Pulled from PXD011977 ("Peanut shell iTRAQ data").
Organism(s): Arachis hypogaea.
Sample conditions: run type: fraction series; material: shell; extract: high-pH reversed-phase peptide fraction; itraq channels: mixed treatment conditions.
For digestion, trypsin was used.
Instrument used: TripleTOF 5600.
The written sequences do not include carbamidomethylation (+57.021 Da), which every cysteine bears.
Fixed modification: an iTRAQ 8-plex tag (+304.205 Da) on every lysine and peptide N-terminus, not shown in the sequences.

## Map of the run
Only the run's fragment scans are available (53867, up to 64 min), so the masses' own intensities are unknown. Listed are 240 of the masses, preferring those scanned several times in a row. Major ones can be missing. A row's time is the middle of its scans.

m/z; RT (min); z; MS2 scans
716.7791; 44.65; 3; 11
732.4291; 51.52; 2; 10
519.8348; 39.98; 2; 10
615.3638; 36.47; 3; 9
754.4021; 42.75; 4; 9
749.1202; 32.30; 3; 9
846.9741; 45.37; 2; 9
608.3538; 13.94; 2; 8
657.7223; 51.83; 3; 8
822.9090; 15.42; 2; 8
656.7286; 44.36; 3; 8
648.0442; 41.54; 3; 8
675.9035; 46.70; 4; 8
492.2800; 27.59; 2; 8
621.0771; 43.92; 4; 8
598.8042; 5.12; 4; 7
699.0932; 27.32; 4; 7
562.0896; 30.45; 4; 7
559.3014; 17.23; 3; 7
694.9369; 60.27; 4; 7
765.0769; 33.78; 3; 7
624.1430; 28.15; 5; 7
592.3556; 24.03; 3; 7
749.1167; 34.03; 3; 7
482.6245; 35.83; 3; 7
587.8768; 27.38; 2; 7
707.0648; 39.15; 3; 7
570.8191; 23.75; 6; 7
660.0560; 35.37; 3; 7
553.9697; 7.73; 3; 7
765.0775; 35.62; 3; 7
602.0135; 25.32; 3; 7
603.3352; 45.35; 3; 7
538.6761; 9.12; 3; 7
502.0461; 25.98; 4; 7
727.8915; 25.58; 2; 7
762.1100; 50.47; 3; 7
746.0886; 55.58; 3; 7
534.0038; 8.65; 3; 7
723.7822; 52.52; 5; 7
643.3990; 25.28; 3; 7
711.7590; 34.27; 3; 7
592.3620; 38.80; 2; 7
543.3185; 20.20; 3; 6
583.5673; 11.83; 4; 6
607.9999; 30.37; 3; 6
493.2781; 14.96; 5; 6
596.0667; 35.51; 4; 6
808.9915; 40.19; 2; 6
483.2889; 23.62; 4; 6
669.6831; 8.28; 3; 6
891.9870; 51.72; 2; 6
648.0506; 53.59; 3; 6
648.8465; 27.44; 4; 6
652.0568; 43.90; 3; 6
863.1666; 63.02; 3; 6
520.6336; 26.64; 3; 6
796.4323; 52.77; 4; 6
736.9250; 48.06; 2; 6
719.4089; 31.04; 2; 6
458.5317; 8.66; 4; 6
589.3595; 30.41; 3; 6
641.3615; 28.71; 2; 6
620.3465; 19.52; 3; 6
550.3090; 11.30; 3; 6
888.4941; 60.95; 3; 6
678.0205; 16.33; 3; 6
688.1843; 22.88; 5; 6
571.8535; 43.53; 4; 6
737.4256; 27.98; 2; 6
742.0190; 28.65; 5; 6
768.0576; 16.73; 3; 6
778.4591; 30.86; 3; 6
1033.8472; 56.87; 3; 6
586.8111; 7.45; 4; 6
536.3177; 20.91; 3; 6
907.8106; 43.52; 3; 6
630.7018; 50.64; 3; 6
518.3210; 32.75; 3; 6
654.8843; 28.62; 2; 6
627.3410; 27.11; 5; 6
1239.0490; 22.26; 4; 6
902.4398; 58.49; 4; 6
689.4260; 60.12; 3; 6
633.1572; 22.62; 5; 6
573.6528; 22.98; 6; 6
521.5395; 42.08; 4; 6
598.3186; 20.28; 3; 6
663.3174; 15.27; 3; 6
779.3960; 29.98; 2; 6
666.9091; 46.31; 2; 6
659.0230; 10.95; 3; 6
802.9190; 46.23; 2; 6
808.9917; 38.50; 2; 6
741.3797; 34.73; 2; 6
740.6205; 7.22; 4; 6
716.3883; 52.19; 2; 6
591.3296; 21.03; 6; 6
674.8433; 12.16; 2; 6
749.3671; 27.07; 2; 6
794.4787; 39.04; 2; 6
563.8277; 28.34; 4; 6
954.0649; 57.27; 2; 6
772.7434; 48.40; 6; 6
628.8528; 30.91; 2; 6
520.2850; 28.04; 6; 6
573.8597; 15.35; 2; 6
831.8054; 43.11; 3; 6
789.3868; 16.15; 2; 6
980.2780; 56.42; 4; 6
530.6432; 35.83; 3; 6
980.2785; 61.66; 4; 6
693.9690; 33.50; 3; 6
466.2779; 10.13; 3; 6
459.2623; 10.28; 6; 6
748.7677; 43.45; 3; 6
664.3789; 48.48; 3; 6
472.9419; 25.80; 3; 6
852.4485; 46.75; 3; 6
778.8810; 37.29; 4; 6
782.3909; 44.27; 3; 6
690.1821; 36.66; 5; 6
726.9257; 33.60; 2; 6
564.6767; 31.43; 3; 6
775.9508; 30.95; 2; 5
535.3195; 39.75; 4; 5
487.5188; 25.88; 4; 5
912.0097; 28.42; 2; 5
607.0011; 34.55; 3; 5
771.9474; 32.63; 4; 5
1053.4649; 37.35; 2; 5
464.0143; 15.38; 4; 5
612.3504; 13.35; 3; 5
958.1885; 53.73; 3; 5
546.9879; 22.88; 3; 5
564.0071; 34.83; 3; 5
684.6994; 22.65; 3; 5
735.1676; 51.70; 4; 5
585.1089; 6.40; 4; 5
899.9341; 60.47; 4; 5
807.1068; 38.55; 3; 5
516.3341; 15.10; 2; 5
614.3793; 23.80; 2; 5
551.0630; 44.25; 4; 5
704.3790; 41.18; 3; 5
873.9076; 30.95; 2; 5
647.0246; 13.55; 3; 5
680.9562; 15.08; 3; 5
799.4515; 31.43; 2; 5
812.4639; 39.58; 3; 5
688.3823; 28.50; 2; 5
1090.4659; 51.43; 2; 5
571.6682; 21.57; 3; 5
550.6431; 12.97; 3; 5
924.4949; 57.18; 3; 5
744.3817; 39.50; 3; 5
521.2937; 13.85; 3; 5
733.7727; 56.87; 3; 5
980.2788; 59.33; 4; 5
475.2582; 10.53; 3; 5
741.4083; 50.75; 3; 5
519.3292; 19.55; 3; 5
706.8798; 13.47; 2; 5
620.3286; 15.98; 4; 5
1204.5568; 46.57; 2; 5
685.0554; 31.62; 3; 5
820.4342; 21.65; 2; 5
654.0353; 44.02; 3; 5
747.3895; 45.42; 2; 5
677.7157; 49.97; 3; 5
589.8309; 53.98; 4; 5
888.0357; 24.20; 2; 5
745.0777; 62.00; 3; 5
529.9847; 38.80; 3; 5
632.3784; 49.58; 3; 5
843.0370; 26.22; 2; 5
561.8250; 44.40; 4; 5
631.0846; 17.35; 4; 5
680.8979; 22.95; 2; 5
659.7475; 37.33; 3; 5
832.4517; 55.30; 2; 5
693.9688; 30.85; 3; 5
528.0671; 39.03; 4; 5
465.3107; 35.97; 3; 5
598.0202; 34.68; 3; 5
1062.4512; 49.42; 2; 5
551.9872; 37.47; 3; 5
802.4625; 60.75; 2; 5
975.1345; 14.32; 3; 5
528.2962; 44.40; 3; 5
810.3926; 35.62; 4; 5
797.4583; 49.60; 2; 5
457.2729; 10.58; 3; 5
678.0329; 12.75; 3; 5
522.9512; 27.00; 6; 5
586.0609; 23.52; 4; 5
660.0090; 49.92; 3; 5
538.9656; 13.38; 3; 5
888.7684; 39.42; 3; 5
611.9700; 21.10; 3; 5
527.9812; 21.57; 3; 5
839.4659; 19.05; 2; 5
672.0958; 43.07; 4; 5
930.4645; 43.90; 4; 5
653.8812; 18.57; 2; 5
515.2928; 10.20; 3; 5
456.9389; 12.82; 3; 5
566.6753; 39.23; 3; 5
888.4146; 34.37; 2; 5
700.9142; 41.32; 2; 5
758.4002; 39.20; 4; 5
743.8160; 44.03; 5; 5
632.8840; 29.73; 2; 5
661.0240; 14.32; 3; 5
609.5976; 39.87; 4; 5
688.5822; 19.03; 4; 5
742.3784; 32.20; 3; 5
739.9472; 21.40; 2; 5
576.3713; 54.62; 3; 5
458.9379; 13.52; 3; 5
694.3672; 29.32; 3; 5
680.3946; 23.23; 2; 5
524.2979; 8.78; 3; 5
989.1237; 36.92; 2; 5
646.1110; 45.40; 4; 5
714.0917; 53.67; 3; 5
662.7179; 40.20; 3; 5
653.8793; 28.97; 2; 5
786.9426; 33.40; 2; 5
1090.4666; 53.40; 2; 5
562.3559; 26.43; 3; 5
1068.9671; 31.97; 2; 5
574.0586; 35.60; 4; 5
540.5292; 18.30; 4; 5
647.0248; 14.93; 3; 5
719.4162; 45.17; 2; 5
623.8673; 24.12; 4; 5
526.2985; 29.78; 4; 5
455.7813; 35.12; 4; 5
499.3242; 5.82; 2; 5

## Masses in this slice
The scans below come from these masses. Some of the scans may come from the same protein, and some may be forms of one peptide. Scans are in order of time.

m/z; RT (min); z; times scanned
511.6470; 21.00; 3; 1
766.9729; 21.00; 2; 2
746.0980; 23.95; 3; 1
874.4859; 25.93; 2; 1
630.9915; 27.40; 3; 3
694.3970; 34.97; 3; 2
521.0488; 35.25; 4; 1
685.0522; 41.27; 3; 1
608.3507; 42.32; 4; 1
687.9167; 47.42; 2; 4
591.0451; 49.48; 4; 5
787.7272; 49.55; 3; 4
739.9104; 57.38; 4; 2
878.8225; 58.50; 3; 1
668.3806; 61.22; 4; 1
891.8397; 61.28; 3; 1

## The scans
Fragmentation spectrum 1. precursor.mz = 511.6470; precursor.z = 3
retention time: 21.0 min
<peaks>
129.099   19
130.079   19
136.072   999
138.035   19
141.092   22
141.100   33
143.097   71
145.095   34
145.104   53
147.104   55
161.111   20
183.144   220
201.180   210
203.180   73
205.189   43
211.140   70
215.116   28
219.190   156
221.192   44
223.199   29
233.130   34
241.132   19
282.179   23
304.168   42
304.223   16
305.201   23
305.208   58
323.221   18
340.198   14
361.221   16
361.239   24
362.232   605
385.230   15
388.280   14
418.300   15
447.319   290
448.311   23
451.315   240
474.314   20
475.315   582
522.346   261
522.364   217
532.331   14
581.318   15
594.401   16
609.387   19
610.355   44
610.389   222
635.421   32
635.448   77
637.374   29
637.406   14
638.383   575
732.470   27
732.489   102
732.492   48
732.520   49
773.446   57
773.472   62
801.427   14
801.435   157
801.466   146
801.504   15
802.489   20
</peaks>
Fragment annotation: y1 (451.315), y2 (522.364), y3 (635.448), y4 (732.492), b1 (362.232), b2 (475.315), b3 (638.383), b4 (801.435), a2 (447.319), a3 (610.389), a4 (773.446), internal PIA (282.179)
Top hit: GLYYPIAK
Match confidence: 99%
Protein: NAD-dependent epimerase/dehydratase domain-containing protein (Ahy_A01g004331, A0A445EVS5)

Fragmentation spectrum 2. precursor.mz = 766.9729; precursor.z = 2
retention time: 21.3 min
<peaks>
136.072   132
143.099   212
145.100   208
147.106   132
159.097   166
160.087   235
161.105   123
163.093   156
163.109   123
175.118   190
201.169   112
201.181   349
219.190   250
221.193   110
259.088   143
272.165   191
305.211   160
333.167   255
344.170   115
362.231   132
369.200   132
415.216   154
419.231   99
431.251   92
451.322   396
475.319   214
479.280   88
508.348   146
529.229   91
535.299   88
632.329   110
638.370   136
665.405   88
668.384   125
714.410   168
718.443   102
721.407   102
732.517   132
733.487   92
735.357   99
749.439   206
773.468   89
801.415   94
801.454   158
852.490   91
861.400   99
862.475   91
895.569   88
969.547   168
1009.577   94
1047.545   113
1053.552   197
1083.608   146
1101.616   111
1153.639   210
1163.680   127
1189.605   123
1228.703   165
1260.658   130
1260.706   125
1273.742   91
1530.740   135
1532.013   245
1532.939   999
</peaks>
The same neutral mass as scan 1, at another charge and at about the same time. The peaks in common include that scan's b1, b2, b3 and y1.
Fragment annotation: y1 (451.322), y5 (895.569), b1 (362.231), b2 (475.319), b3 (638.370), b4 (801.454), prec (1532.939)
Top hit: GLYYPIAK
Match confidence: 90%
Protein: NAD-dependent epimerase/dehydratase domain-containing protein (Ahy_A01g004331, A0A445EVS5)

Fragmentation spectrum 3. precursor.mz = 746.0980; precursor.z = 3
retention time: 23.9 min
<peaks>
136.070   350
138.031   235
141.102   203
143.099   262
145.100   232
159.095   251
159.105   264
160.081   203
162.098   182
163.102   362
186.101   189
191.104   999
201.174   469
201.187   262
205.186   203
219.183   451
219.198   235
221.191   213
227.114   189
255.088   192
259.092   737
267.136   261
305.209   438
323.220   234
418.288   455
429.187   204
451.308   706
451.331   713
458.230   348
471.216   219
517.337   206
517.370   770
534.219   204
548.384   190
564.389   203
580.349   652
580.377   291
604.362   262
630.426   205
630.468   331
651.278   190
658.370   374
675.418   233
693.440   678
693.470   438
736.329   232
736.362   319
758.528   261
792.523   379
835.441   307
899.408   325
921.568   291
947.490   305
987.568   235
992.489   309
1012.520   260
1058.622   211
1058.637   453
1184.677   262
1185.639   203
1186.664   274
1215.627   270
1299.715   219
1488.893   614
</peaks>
Fragment annotation: y2 (580.349), y3 (693.440), y4 (792.523), y5 (921.568), b2 (517.370), b6 (987.568), b7 (1058.622), b8 (1186.664)
Top hit: LVIQNDAQEEVIEK
Match confidence: 99%
Protein: GrpE protein homolog (Ahy_A08g038343, A0A445BT74)

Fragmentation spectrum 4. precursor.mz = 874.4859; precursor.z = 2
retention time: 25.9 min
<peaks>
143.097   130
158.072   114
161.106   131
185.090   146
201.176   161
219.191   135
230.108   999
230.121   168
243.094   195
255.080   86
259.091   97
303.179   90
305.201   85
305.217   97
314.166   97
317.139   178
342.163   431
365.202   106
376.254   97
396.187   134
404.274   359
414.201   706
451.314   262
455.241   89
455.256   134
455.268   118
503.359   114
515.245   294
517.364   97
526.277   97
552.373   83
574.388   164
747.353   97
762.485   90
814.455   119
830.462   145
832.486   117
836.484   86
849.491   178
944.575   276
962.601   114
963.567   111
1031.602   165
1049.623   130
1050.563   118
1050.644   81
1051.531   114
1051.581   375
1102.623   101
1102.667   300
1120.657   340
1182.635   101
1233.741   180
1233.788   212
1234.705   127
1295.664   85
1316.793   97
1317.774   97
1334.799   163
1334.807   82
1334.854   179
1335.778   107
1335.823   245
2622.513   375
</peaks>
Fragment annotation: y4 (414.201), y5 (515.245), b1 (404.274), b2 (503.359), b3 (574.388), b6 (849.491), b7 (962.601), b8 (1049.623), b9 (1120.657), b10 (1233.741), b11 (1334.799), y4-18 (396.187), b7-18 (944.575), b8-18 (1031.602), b9-18 (1102.623), b11-18 (1316.793), cleaved tag (305.217)
Top hit: VVATSSISAITPSPN
Match confidence: 99%
Protein: NAD-dependent epimerase/dehydratase domain-containing protein (Ahy_A01g004331, A0A445EVS5)

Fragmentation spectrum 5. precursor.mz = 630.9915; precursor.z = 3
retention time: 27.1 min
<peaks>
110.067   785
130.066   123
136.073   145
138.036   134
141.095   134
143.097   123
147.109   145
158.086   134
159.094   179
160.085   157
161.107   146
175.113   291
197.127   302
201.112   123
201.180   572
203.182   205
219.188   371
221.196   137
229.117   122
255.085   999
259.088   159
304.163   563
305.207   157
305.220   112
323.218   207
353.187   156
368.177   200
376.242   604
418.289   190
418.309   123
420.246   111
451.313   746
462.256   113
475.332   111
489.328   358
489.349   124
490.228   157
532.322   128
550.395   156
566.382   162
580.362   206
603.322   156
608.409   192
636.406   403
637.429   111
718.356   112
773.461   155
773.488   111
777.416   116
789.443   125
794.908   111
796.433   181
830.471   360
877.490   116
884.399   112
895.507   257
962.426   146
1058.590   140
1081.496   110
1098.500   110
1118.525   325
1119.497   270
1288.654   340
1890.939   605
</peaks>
Fragment annotation: y2 (304.163), y4 (490.228), b2 (489.328), b3 (636.406), b4 (773.461), b5 (830.471), b7 (1058.590), b9 (1288.654), a3 (608.409)
Top hit: ALFHGVEDDIADER
Match confidence: 99%
Protein: Coiled-coil domain-containing protein (Ahy_A08g041182, A0A445C1W5)

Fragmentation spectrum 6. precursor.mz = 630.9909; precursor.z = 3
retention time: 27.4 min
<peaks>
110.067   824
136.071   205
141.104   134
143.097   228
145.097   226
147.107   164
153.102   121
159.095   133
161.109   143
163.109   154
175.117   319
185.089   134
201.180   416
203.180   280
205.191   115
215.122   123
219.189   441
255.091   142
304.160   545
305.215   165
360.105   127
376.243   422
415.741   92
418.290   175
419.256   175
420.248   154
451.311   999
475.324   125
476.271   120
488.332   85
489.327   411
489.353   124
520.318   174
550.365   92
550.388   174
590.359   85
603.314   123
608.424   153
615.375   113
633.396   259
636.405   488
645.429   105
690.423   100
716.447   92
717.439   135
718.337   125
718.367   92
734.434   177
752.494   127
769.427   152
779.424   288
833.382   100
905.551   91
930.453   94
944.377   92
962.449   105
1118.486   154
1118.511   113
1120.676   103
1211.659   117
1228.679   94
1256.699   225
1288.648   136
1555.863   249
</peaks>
Same precursor as scan 5 and at about the same time. The peaks in common include scan 5's b2, b3, b9 and y2.
Fragment annotation: y1 (175.117), y2 (304.160), y5 (603.314), y6 (718.337), y10 (1118.486), b1 (376.243), b2 (489.327), b3 (636.405), b5^2 (415.741), b9 (1288.648), y8-18 (944.377), immonium H (110.067)
Top hit: ALFHGVEDDIADER
Match confidence: 99%
Protein: Coiled-coil domain-containing protein (Ahy_A08g041182, A0A445C1W5)

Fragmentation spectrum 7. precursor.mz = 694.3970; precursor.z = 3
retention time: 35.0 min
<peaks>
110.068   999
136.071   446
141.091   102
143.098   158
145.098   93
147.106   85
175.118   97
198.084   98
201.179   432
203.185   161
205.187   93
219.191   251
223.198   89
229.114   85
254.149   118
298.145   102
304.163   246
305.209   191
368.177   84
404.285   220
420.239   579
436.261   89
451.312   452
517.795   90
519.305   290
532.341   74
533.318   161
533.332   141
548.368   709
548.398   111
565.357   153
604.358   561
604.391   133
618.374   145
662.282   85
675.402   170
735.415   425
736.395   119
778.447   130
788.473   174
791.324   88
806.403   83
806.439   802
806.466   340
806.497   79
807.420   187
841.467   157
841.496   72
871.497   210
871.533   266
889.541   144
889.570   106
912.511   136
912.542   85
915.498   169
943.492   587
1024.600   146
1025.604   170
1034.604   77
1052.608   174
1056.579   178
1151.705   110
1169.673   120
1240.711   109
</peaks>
Fragment annotation: y1 (451.312), y2 (565.357), y4 (841.467), y5 (912.511), y6 (1025.604), b1 (420.239), b2 (533.318), b3 (604.358), b4 (735.415), b5 (806.439), b6 (943.492), b7 (1056.579), b8 (1169.673), b9 (1240.711), b12-17^2 (807.420), a5 (778.447), a6 (915.498), immonium H (110.068)
Top hit: DIAMAHILAFENK
Match confidence: 99%
Protein: NAD-dependent epimerase/dehydratase domain-containing protein (Ahy_A01g004331, A0A445EVS5)

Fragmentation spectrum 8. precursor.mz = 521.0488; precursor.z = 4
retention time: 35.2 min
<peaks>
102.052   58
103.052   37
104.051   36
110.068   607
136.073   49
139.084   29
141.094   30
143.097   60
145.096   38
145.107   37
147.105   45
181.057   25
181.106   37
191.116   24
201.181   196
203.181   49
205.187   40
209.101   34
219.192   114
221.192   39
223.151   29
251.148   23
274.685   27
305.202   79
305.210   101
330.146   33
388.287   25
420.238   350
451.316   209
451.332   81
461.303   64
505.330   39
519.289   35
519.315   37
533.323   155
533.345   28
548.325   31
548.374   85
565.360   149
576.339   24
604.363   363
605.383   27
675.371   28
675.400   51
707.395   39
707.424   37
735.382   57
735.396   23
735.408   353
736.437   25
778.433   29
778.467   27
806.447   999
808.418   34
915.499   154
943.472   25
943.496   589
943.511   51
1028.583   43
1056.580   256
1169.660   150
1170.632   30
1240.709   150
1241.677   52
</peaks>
Same neutral mass as scan 7, in a different charge state and at about the same time. Recurring here: scan 7's b3, b5, b6, b7, b8, b9, y1 and y2.
Fragment annotation: y1 (451.316), y2 (565.360), b1 (420.238), b2 (533.323), b3 (604.363), b4 (735.396), b5 (806.447), b6 (943.496), b7 (1056.580), b8 (1169.660), b9 (1240.709), y2-17 (548.325), b8-18^2 (576.339), a2 (505.330), a6 (915.499), a7 (1028.583), internal HI (251.148), immonium M (104.051), immonium H (110.068), cleaved tag (305.210)
Top hit: DIAMAHILAFENK
Match confidence: 99%
Protein: NAD-dependent epimerase/dehydratase domain-containing protein (Ahy_A01g004331, A0A445EVS5)

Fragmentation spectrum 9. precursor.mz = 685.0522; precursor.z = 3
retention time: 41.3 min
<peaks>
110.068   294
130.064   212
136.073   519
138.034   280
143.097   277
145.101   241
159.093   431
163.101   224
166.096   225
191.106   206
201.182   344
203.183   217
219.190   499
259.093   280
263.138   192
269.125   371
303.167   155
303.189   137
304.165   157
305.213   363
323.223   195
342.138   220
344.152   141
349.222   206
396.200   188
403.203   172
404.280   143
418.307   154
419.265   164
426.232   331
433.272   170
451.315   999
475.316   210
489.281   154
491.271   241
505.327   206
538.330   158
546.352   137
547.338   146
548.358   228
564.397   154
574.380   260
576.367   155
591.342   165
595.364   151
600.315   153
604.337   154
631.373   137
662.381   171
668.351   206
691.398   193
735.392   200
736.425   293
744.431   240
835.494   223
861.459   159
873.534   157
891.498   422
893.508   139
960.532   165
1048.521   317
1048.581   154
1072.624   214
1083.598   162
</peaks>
Fragment annotation: -
Top hit: unknown

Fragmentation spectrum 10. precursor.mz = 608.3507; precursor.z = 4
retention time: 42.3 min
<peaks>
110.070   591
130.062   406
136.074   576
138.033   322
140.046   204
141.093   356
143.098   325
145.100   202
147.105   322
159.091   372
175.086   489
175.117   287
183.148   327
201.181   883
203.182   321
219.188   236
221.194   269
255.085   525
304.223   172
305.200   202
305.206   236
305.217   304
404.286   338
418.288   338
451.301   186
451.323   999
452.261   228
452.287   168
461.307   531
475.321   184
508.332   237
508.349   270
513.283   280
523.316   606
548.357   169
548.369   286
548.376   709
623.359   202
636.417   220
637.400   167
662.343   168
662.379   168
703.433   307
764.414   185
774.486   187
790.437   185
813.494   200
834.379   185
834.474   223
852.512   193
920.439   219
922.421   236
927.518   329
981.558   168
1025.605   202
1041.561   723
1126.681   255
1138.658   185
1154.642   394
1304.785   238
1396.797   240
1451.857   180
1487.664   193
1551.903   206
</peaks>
Fragment annotation: -
Top hit: none found

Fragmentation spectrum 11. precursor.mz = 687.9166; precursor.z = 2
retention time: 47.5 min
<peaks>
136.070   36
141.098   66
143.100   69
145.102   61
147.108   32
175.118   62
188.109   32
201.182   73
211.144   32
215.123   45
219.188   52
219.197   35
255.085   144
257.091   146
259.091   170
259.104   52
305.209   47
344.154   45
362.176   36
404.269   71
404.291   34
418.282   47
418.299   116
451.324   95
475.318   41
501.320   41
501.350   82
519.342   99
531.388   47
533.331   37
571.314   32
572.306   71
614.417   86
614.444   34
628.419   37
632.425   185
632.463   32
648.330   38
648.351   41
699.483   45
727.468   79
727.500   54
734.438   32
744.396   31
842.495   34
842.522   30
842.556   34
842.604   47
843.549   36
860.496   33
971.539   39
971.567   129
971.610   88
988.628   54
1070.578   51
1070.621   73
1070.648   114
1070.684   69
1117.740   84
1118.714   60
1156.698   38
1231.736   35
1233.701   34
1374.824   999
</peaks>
Fragment annotation: y1 (175.118), y5 (628.419), y6 (727.468), y7 (842.522), y8 (971.539), b2 (533.331), b3 (648.351), b5 (860.496), b5-18 (842.495), b7-17 (1070.621), prec (1374.824), cleaved tag (305.209)
Top hit: VEDVLQVLR
Match confidence: 90%
Protein: Phosphoribosyl-AMP cyclohydrolase domain-containing protein (Ahy_B06g084447, A0A444YRX3)

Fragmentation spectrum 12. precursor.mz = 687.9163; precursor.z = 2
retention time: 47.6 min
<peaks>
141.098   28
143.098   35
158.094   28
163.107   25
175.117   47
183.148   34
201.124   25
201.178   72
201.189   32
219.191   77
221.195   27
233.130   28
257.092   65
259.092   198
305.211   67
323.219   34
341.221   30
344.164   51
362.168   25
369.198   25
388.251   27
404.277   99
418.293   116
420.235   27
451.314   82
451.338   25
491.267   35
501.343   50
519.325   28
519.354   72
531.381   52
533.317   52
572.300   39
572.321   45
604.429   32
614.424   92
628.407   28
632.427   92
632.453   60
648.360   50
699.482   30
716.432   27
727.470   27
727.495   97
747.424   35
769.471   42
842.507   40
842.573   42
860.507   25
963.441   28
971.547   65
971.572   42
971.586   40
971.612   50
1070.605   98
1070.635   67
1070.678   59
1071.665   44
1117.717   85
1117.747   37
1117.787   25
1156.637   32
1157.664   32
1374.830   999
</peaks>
The same precursor as scan 11 and at about the same time. The peaks in common include scan 11's b3, b5, y1, y5, y7 and y8.
Fragment annotation: y1 (175.117), y5 (628.407), y6 (727.495), y7 (842.507), y8 (971.547), b1 (404.277), b2 (533.317), b3 (648.360), b4 (747.424), b5 (860.507), y1-17 (158.094), b7-17 (1070.605), cleaved tag (305.211)
Top hit: VEDVLQVLR
Match confidence: 99%
Protein: Phosphoribosyl-AMP cyclohydrolase domain-containing protein (Ahy_B06g084447, A0A444YRX3)

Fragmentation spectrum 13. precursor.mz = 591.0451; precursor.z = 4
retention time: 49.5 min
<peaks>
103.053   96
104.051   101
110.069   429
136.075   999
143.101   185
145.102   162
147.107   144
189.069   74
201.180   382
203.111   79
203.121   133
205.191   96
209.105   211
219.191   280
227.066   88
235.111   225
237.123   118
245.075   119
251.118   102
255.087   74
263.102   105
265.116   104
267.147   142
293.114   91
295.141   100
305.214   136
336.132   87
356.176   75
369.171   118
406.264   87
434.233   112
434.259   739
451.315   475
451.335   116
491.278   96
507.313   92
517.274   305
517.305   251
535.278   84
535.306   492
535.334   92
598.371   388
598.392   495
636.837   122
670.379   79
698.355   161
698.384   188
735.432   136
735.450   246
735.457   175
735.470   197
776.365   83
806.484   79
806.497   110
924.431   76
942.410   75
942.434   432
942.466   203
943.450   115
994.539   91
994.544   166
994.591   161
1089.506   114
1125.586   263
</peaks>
Fragment annotation: y1 (451.315), y2 (598.392), y3 (735.450), y4 (806.484), y6 (994.544), y7 (1125.586), y8^2 (636.837), b1 (434.259), b2 (535.306), b3 (698.355), b5 (942.434), b6 (1089.506), b5-18 (924.431), a1 (406.264), a2 (507.313), a3 (670.379), internal MG (189.069), internal AH (209.105), internal TY-28 (237.123), internal DF (263.102), internal TY (265.116), internal YE (293.114), immonium M (104.051), immonium H (110.069), immonium Y (136.075), cleaved tag (305.214)
Top hit: ETYEDFFMGMAHFK
Match confidence: 99%
Protein: NAD-dependent epimerase/dehydratase domain-containing protein (Ahy_A01g004331, A0A445EVS5)

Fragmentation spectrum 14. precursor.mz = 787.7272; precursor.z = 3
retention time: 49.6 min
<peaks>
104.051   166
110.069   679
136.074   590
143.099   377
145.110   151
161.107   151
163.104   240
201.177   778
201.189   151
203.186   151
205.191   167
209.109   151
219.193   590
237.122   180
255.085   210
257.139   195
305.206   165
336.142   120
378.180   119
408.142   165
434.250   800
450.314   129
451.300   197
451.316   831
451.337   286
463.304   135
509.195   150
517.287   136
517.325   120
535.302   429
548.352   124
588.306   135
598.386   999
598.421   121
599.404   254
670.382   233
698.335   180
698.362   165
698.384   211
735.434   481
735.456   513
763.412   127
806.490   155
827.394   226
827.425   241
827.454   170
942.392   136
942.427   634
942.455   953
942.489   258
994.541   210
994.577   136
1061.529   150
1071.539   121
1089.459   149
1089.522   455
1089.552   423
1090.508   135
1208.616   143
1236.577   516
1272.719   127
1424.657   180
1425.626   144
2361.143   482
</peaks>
The same neutral mass as scan 13, at another charge and at about the same time. Recurring here: scan 13's b3, b5, b6, y1, y2, y3, y4 and y6.
Fragment annotation: y1 (451.316), y2 (598.386), y3 (735.456), y4 (806.490), y6 (994.541), b1 (434.250), b2 (535.302), b3 (698.362), b4 (827.394), b5 (942.427), b6 (1089.522), b7 (1236.577), b9 (1424.657), b2-18 (517.287), a3 (670.382), prec (2361.143), internal YED (408.142), immonium M (104.051), immonium H (110.069), immonium Y (136.074)
Top hit: ETYEDFFMGMAHFK
Match confidence: 99%
Protein: NAD-dependent epimerase/dehydratase domain-containing protein (Ahy_A01g004331, A0A445EVS5)

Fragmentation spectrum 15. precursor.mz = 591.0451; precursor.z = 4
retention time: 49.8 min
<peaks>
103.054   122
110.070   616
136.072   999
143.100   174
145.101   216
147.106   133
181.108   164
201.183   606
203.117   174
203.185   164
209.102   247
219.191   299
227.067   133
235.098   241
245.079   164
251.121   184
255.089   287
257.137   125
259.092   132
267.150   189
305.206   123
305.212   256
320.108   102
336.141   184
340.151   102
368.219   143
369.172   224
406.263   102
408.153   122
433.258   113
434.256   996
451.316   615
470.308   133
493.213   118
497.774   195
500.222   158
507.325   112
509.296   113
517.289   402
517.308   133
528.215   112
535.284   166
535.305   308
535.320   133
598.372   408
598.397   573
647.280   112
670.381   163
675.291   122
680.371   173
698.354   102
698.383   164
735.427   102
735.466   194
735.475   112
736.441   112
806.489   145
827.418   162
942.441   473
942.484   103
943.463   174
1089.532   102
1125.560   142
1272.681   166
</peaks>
Same precursor as scan 13 and at about the same time. Recurring here: scan 13's b1, b2, b3, b5, y1, y2 and y4.
Fragment annotation: y1 (451.316), y2 (598.397), y3^2 (368.219), y4 (806.489), y6^2 (497.774), b1 (434.256), b2 (535.305), b3 (698.354), b4 (827.418), b5 (942.441), b2-18 (517.289), a1 (406.263), a3 (670.381), internal FMG (336.141), immonium H (110.070), cleaved tag (305.212)
Top hit: ETYEDFFMGMAHFK
Match confidence: 99%
Protein: NAD-dependent epimerase/dehydratase domain-containing protein (Ahy_A01g004331, A0A445EVS5)

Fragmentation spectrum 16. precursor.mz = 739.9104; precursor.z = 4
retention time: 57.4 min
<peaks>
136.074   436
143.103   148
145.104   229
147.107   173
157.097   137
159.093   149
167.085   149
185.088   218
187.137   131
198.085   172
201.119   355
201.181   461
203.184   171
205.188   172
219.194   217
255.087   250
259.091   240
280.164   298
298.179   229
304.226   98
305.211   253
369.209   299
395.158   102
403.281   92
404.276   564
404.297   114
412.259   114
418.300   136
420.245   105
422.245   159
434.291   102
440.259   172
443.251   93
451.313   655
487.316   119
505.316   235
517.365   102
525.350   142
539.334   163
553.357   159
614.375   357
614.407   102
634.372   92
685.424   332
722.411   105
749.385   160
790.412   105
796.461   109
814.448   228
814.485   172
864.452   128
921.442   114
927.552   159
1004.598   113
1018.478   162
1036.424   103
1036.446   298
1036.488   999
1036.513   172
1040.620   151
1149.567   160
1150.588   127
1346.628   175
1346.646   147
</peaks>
Fragment annotation: y1 (451.313), y2 (614.375), y3 (685.424), y4 (814.448), y5 (927.552), y6 (1040.620), b1 (404.276), b2 (505.316), b3 (634.372), b4 (749.385), b6 (921.442), b7 (1036.488), b8 (1149.567), y1-17 (434.291), y4-18 (796.461), b2-18 (487.316), b7-18 (1018.478), b10-18 (1346.646), internal PSLA (369.209), immonium Y (136.074), cleaved tag (305.211)
Top hit: VTEDDGDIQSLPSLAALIEAYK
Match confidence: 99%
Protein: GrpE protein homolog (Ahy_A08g038343, A0A445BT74)

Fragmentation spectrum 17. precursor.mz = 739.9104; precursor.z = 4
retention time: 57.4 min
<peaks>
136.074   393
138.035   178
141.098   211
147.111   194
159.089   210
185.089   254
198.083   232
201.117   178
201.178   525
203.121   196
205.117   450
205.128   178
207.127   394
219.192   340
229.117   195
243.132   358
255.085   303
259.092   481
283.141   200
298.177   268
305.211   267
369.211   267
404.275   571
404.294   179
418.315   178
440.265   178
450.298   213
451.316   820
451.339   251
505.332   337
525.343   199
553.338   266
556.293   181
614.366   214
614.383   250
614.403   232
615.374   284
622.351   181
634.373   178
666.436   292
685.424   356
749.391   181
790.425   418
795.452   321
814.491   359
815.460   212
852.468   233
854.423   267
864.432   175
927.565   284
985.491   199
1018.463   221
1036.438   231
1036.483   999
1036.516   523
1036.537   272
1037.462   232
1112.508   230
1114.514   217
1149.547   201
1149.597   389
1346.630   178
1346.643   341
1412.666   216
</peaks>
The same precursor as scan 16 and at about the same time. Shared peaks include scan 16's b1, b3, b4, b7, b8, y1, y2 and y3.
Fragment annotation: y1 (451.316), y2 (614.383), y3 (685.424), b1 (404.275), b2 (505.332), b3 (634.373), b4 (749.391), b5 (864.432), b7 (1036.483), b8 (1149.547), b7-18 (1018.463), b10-18 (1346.643), internal SLP (298.177), internal PSLA (369.211), internal PSLAAL (553.338), immonium Y (136.074)
Top hit: VTEDDGDIQSLPSLAALIEAYK
Match confidence: 90%
Protein: GrpE protein homolog (Ahy_A08g038343, A0A445BT74)

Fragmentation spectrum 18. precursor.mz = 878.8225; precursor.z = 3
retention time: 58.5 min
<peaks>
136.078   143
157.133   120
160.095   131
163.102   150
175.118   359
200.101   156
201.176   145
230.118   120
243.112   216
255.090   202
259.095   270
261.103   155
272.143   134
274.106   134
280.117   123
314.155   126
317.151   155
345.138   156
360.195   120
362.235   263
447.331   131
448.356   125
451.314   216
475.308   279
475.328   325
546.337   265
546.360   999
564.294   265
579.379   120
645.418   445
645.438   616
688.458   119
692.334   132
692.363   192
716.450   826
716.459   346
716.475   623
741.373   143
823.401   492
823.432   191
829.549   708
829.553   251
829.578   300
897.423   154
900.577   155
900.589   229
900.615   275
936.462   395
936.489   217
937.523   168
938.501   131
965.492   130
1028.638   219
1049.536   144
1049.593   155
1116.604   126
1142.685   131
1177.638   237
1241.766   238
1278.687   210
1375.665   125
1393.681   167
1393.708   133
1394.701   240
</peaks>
Fragment annotation: y1 (175.118), y3 (360.195), y5 (564.294), y6 (692.334), y7 (823.401), y8 (936.462), y9 (1049.536), y12 (1278.687), y13 (1393.681), b1 (362.235), b3 (546.360), b4 (645.418), b5 (716.459), b6 (829.549), b7 (900.577), b8 (1028.638), b9 (1142.685), b10 (1241.766), y13-18 (1375.665), a2 (447.331), internal DTGA (345.138)
Top hit: GLAVAIAQNVDTGAILMQGFANR
Match confidence: 99%
Protein: Phosphoribosyl-AMP cyclohydrolase domain-containing protein (Ahy_B06g084447, A0A444YRX3)

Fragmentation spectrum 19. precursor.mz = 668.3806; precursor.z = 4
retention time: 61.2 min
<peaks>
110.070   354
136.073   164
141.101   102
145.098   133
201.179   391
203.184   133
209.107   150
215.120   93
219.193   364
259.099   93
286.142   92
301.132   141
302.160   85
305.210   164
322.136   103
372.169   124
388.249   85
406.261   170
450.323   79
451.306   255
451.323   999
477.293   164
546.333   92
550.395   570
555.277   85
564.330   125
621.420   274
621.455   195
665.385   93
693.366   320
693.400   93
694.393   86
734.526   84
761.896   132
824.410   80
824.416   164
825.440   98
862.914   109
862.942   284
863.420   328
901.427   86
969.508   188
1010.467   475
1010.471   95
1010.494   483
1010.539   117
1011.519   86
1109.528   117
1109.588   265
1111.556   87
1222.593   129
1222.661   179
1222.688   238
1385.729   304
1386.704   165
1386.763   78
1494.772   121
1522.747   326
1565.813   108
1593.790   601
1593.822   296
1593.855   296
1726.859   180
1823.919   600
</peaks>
Fragment annotation: y1 (451.323), y2 (550.395), y3 (621.420), b1 (406.261), b2 (477.293), b3 (564.330), b4 (693.366), b5 (824.410), b7 (1010.471), b8 (1109.528), b11 (1522.747), b12 (1593.790), b13^2 (862.914), b14 (1823.919), immonium H (110.070), immonium Y (136.073), cleaved tag (305.210)
Top hit: TASEMADVLYHAMVLLAVK
Match confidence: 99%
Protein: Phosphoribosyl-AMP cyclohydrolase domain-containing protein (Ahy_B06g084447, A0A444YRX3)

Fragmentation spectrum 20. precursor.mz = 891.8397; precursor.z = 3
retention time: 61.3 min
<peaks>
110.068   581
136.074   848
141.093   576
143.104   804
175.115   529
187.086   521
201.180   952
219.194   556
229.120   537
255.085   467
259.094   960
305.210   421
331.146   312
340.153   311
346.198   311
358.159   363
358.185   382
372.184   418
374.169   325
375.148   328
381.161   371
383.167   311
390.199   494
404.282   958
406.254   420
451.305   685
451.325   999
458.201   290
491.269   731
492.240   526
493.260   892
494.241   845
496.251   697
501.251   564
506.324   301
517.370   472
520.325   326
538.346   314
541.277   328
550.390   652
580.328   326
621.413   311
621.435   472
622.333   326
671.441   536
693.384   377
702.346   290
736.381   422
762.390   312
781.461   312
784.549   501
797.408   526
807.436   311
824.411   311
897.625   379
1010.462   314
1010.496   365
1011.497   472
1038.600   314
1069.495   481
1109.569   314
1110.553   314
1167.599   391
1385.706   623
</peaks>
Fragment annotation: y1 (451.325), y2 (550.390), y3 (621.413), y11^2 (781.461), b1 (406.254), b4 (693.384), b5 (824.411), b7 (1010.462), b10 (1385.706), b12^2 (797.408), immonium Y (136.074)
Top hit: TASEMADVLYHAMVLLAVK as its M+3 isotope
Match confidence: 99%
Protein: Phosphoribosyl-AMP cyclohydrolase domain-containing protein (Ahy_B06g084447, A0A444YRX3)

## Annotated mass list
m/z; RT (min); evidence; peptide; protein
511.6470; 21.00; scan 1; GLYYPIAK; NAD-dependent epimerase/dehydratase domain-containing protein (A0A445EVS5)
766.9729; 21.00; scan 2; GLYYPIAK; NAD-dependent epimerase/dehydratase domain-containing protein (A0A445EVS5)
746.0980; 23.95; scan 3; LVIQNDAQEEVIEK; GrpE protein homolog (A0A445BT74)
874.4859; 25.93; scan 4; VVATSSISAITPSPN; NAD-dependent epimerase/dehydratase domain-containing protein (A0A445EVS5)
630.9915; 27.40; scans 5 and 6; ALFHGVEDDIADER; Coiled-coil domain-containing protein (A0A445C1W5)
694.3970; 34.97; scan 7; DIAMAHILAFENK; NAD-dependent epimerase/dehydratase domain-containing protein (A0A445EVS5)
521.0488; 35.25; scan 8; DIAMAHILAFENK; NAD-dependent epimerase/dehydratase domain-containing protein (A0A445EVS5)
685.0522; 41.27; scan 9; not assigned; -
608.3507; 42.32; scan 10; not assigned; -
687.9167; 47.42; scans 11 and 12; VEDVLQVLR; Phosphoribosyl-AMP cyclohydrolase domain-containing protein (A0A444YRX3)
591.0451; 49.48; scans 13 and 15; ETYEDFFMGMAHFK; NAD-dependent epimerase/dehydratase domain-containing protein (A0A445EVS5)
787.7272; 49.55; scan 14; ETYEDFFMGMAHFK; NAD-dependent epimerase/dehydratase domain-containing protein (A0A445EVS5)
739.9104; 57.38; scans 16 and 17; VTEDDGDIQSLPSLAALIEAYK; GrpE protein homolog (A0A445BT74)
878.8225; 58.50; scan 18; GLAVAIAQNVDTGAILMQGFANR; Phosphoribosyl-AMP cyclohydrolase domain-containing protein (A0A444YRX3)
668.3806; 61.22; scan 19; TASEMADVLYHAMVLLAVK; Phosphoribosyl-AMP cyclohydrolase domain-containing protein (A0A444YRX3)
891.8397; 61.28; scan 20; TASEMADVLYHAMVLLAVK as its M+3 isotope; Phosphoribosyl-AMP cyclohydrolase domain-containing protein (A0A444YRX3)

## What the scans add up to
- Scans 1, 2, 4, 7, 8, 13, 14 and 15: 4 peptides of NAD-dependent epimerase/dehydratase domain-containing protein (Ahy_A01g004331, A0A445EVS5). These scans cover residues 120-134, 156-163 and 214-240 of its 319 residues.
- Scans 3, 16 and 17: 2 peptides of GrpE protein homolog (Ahy_A08g038343, A0A445BT74). These scans cover residues 86-107 and 172-185 of its 312 residues.
- Scans 11, 12, 18, 19 and 20: 3 peptides of Phosphoribosyl-AMP cyclohydrolase domain-containing protein (Ahy_B06g084447, A0A444YRX3). These scans cover residues 65-87, 235-253 and 257-265 of its 287 residues.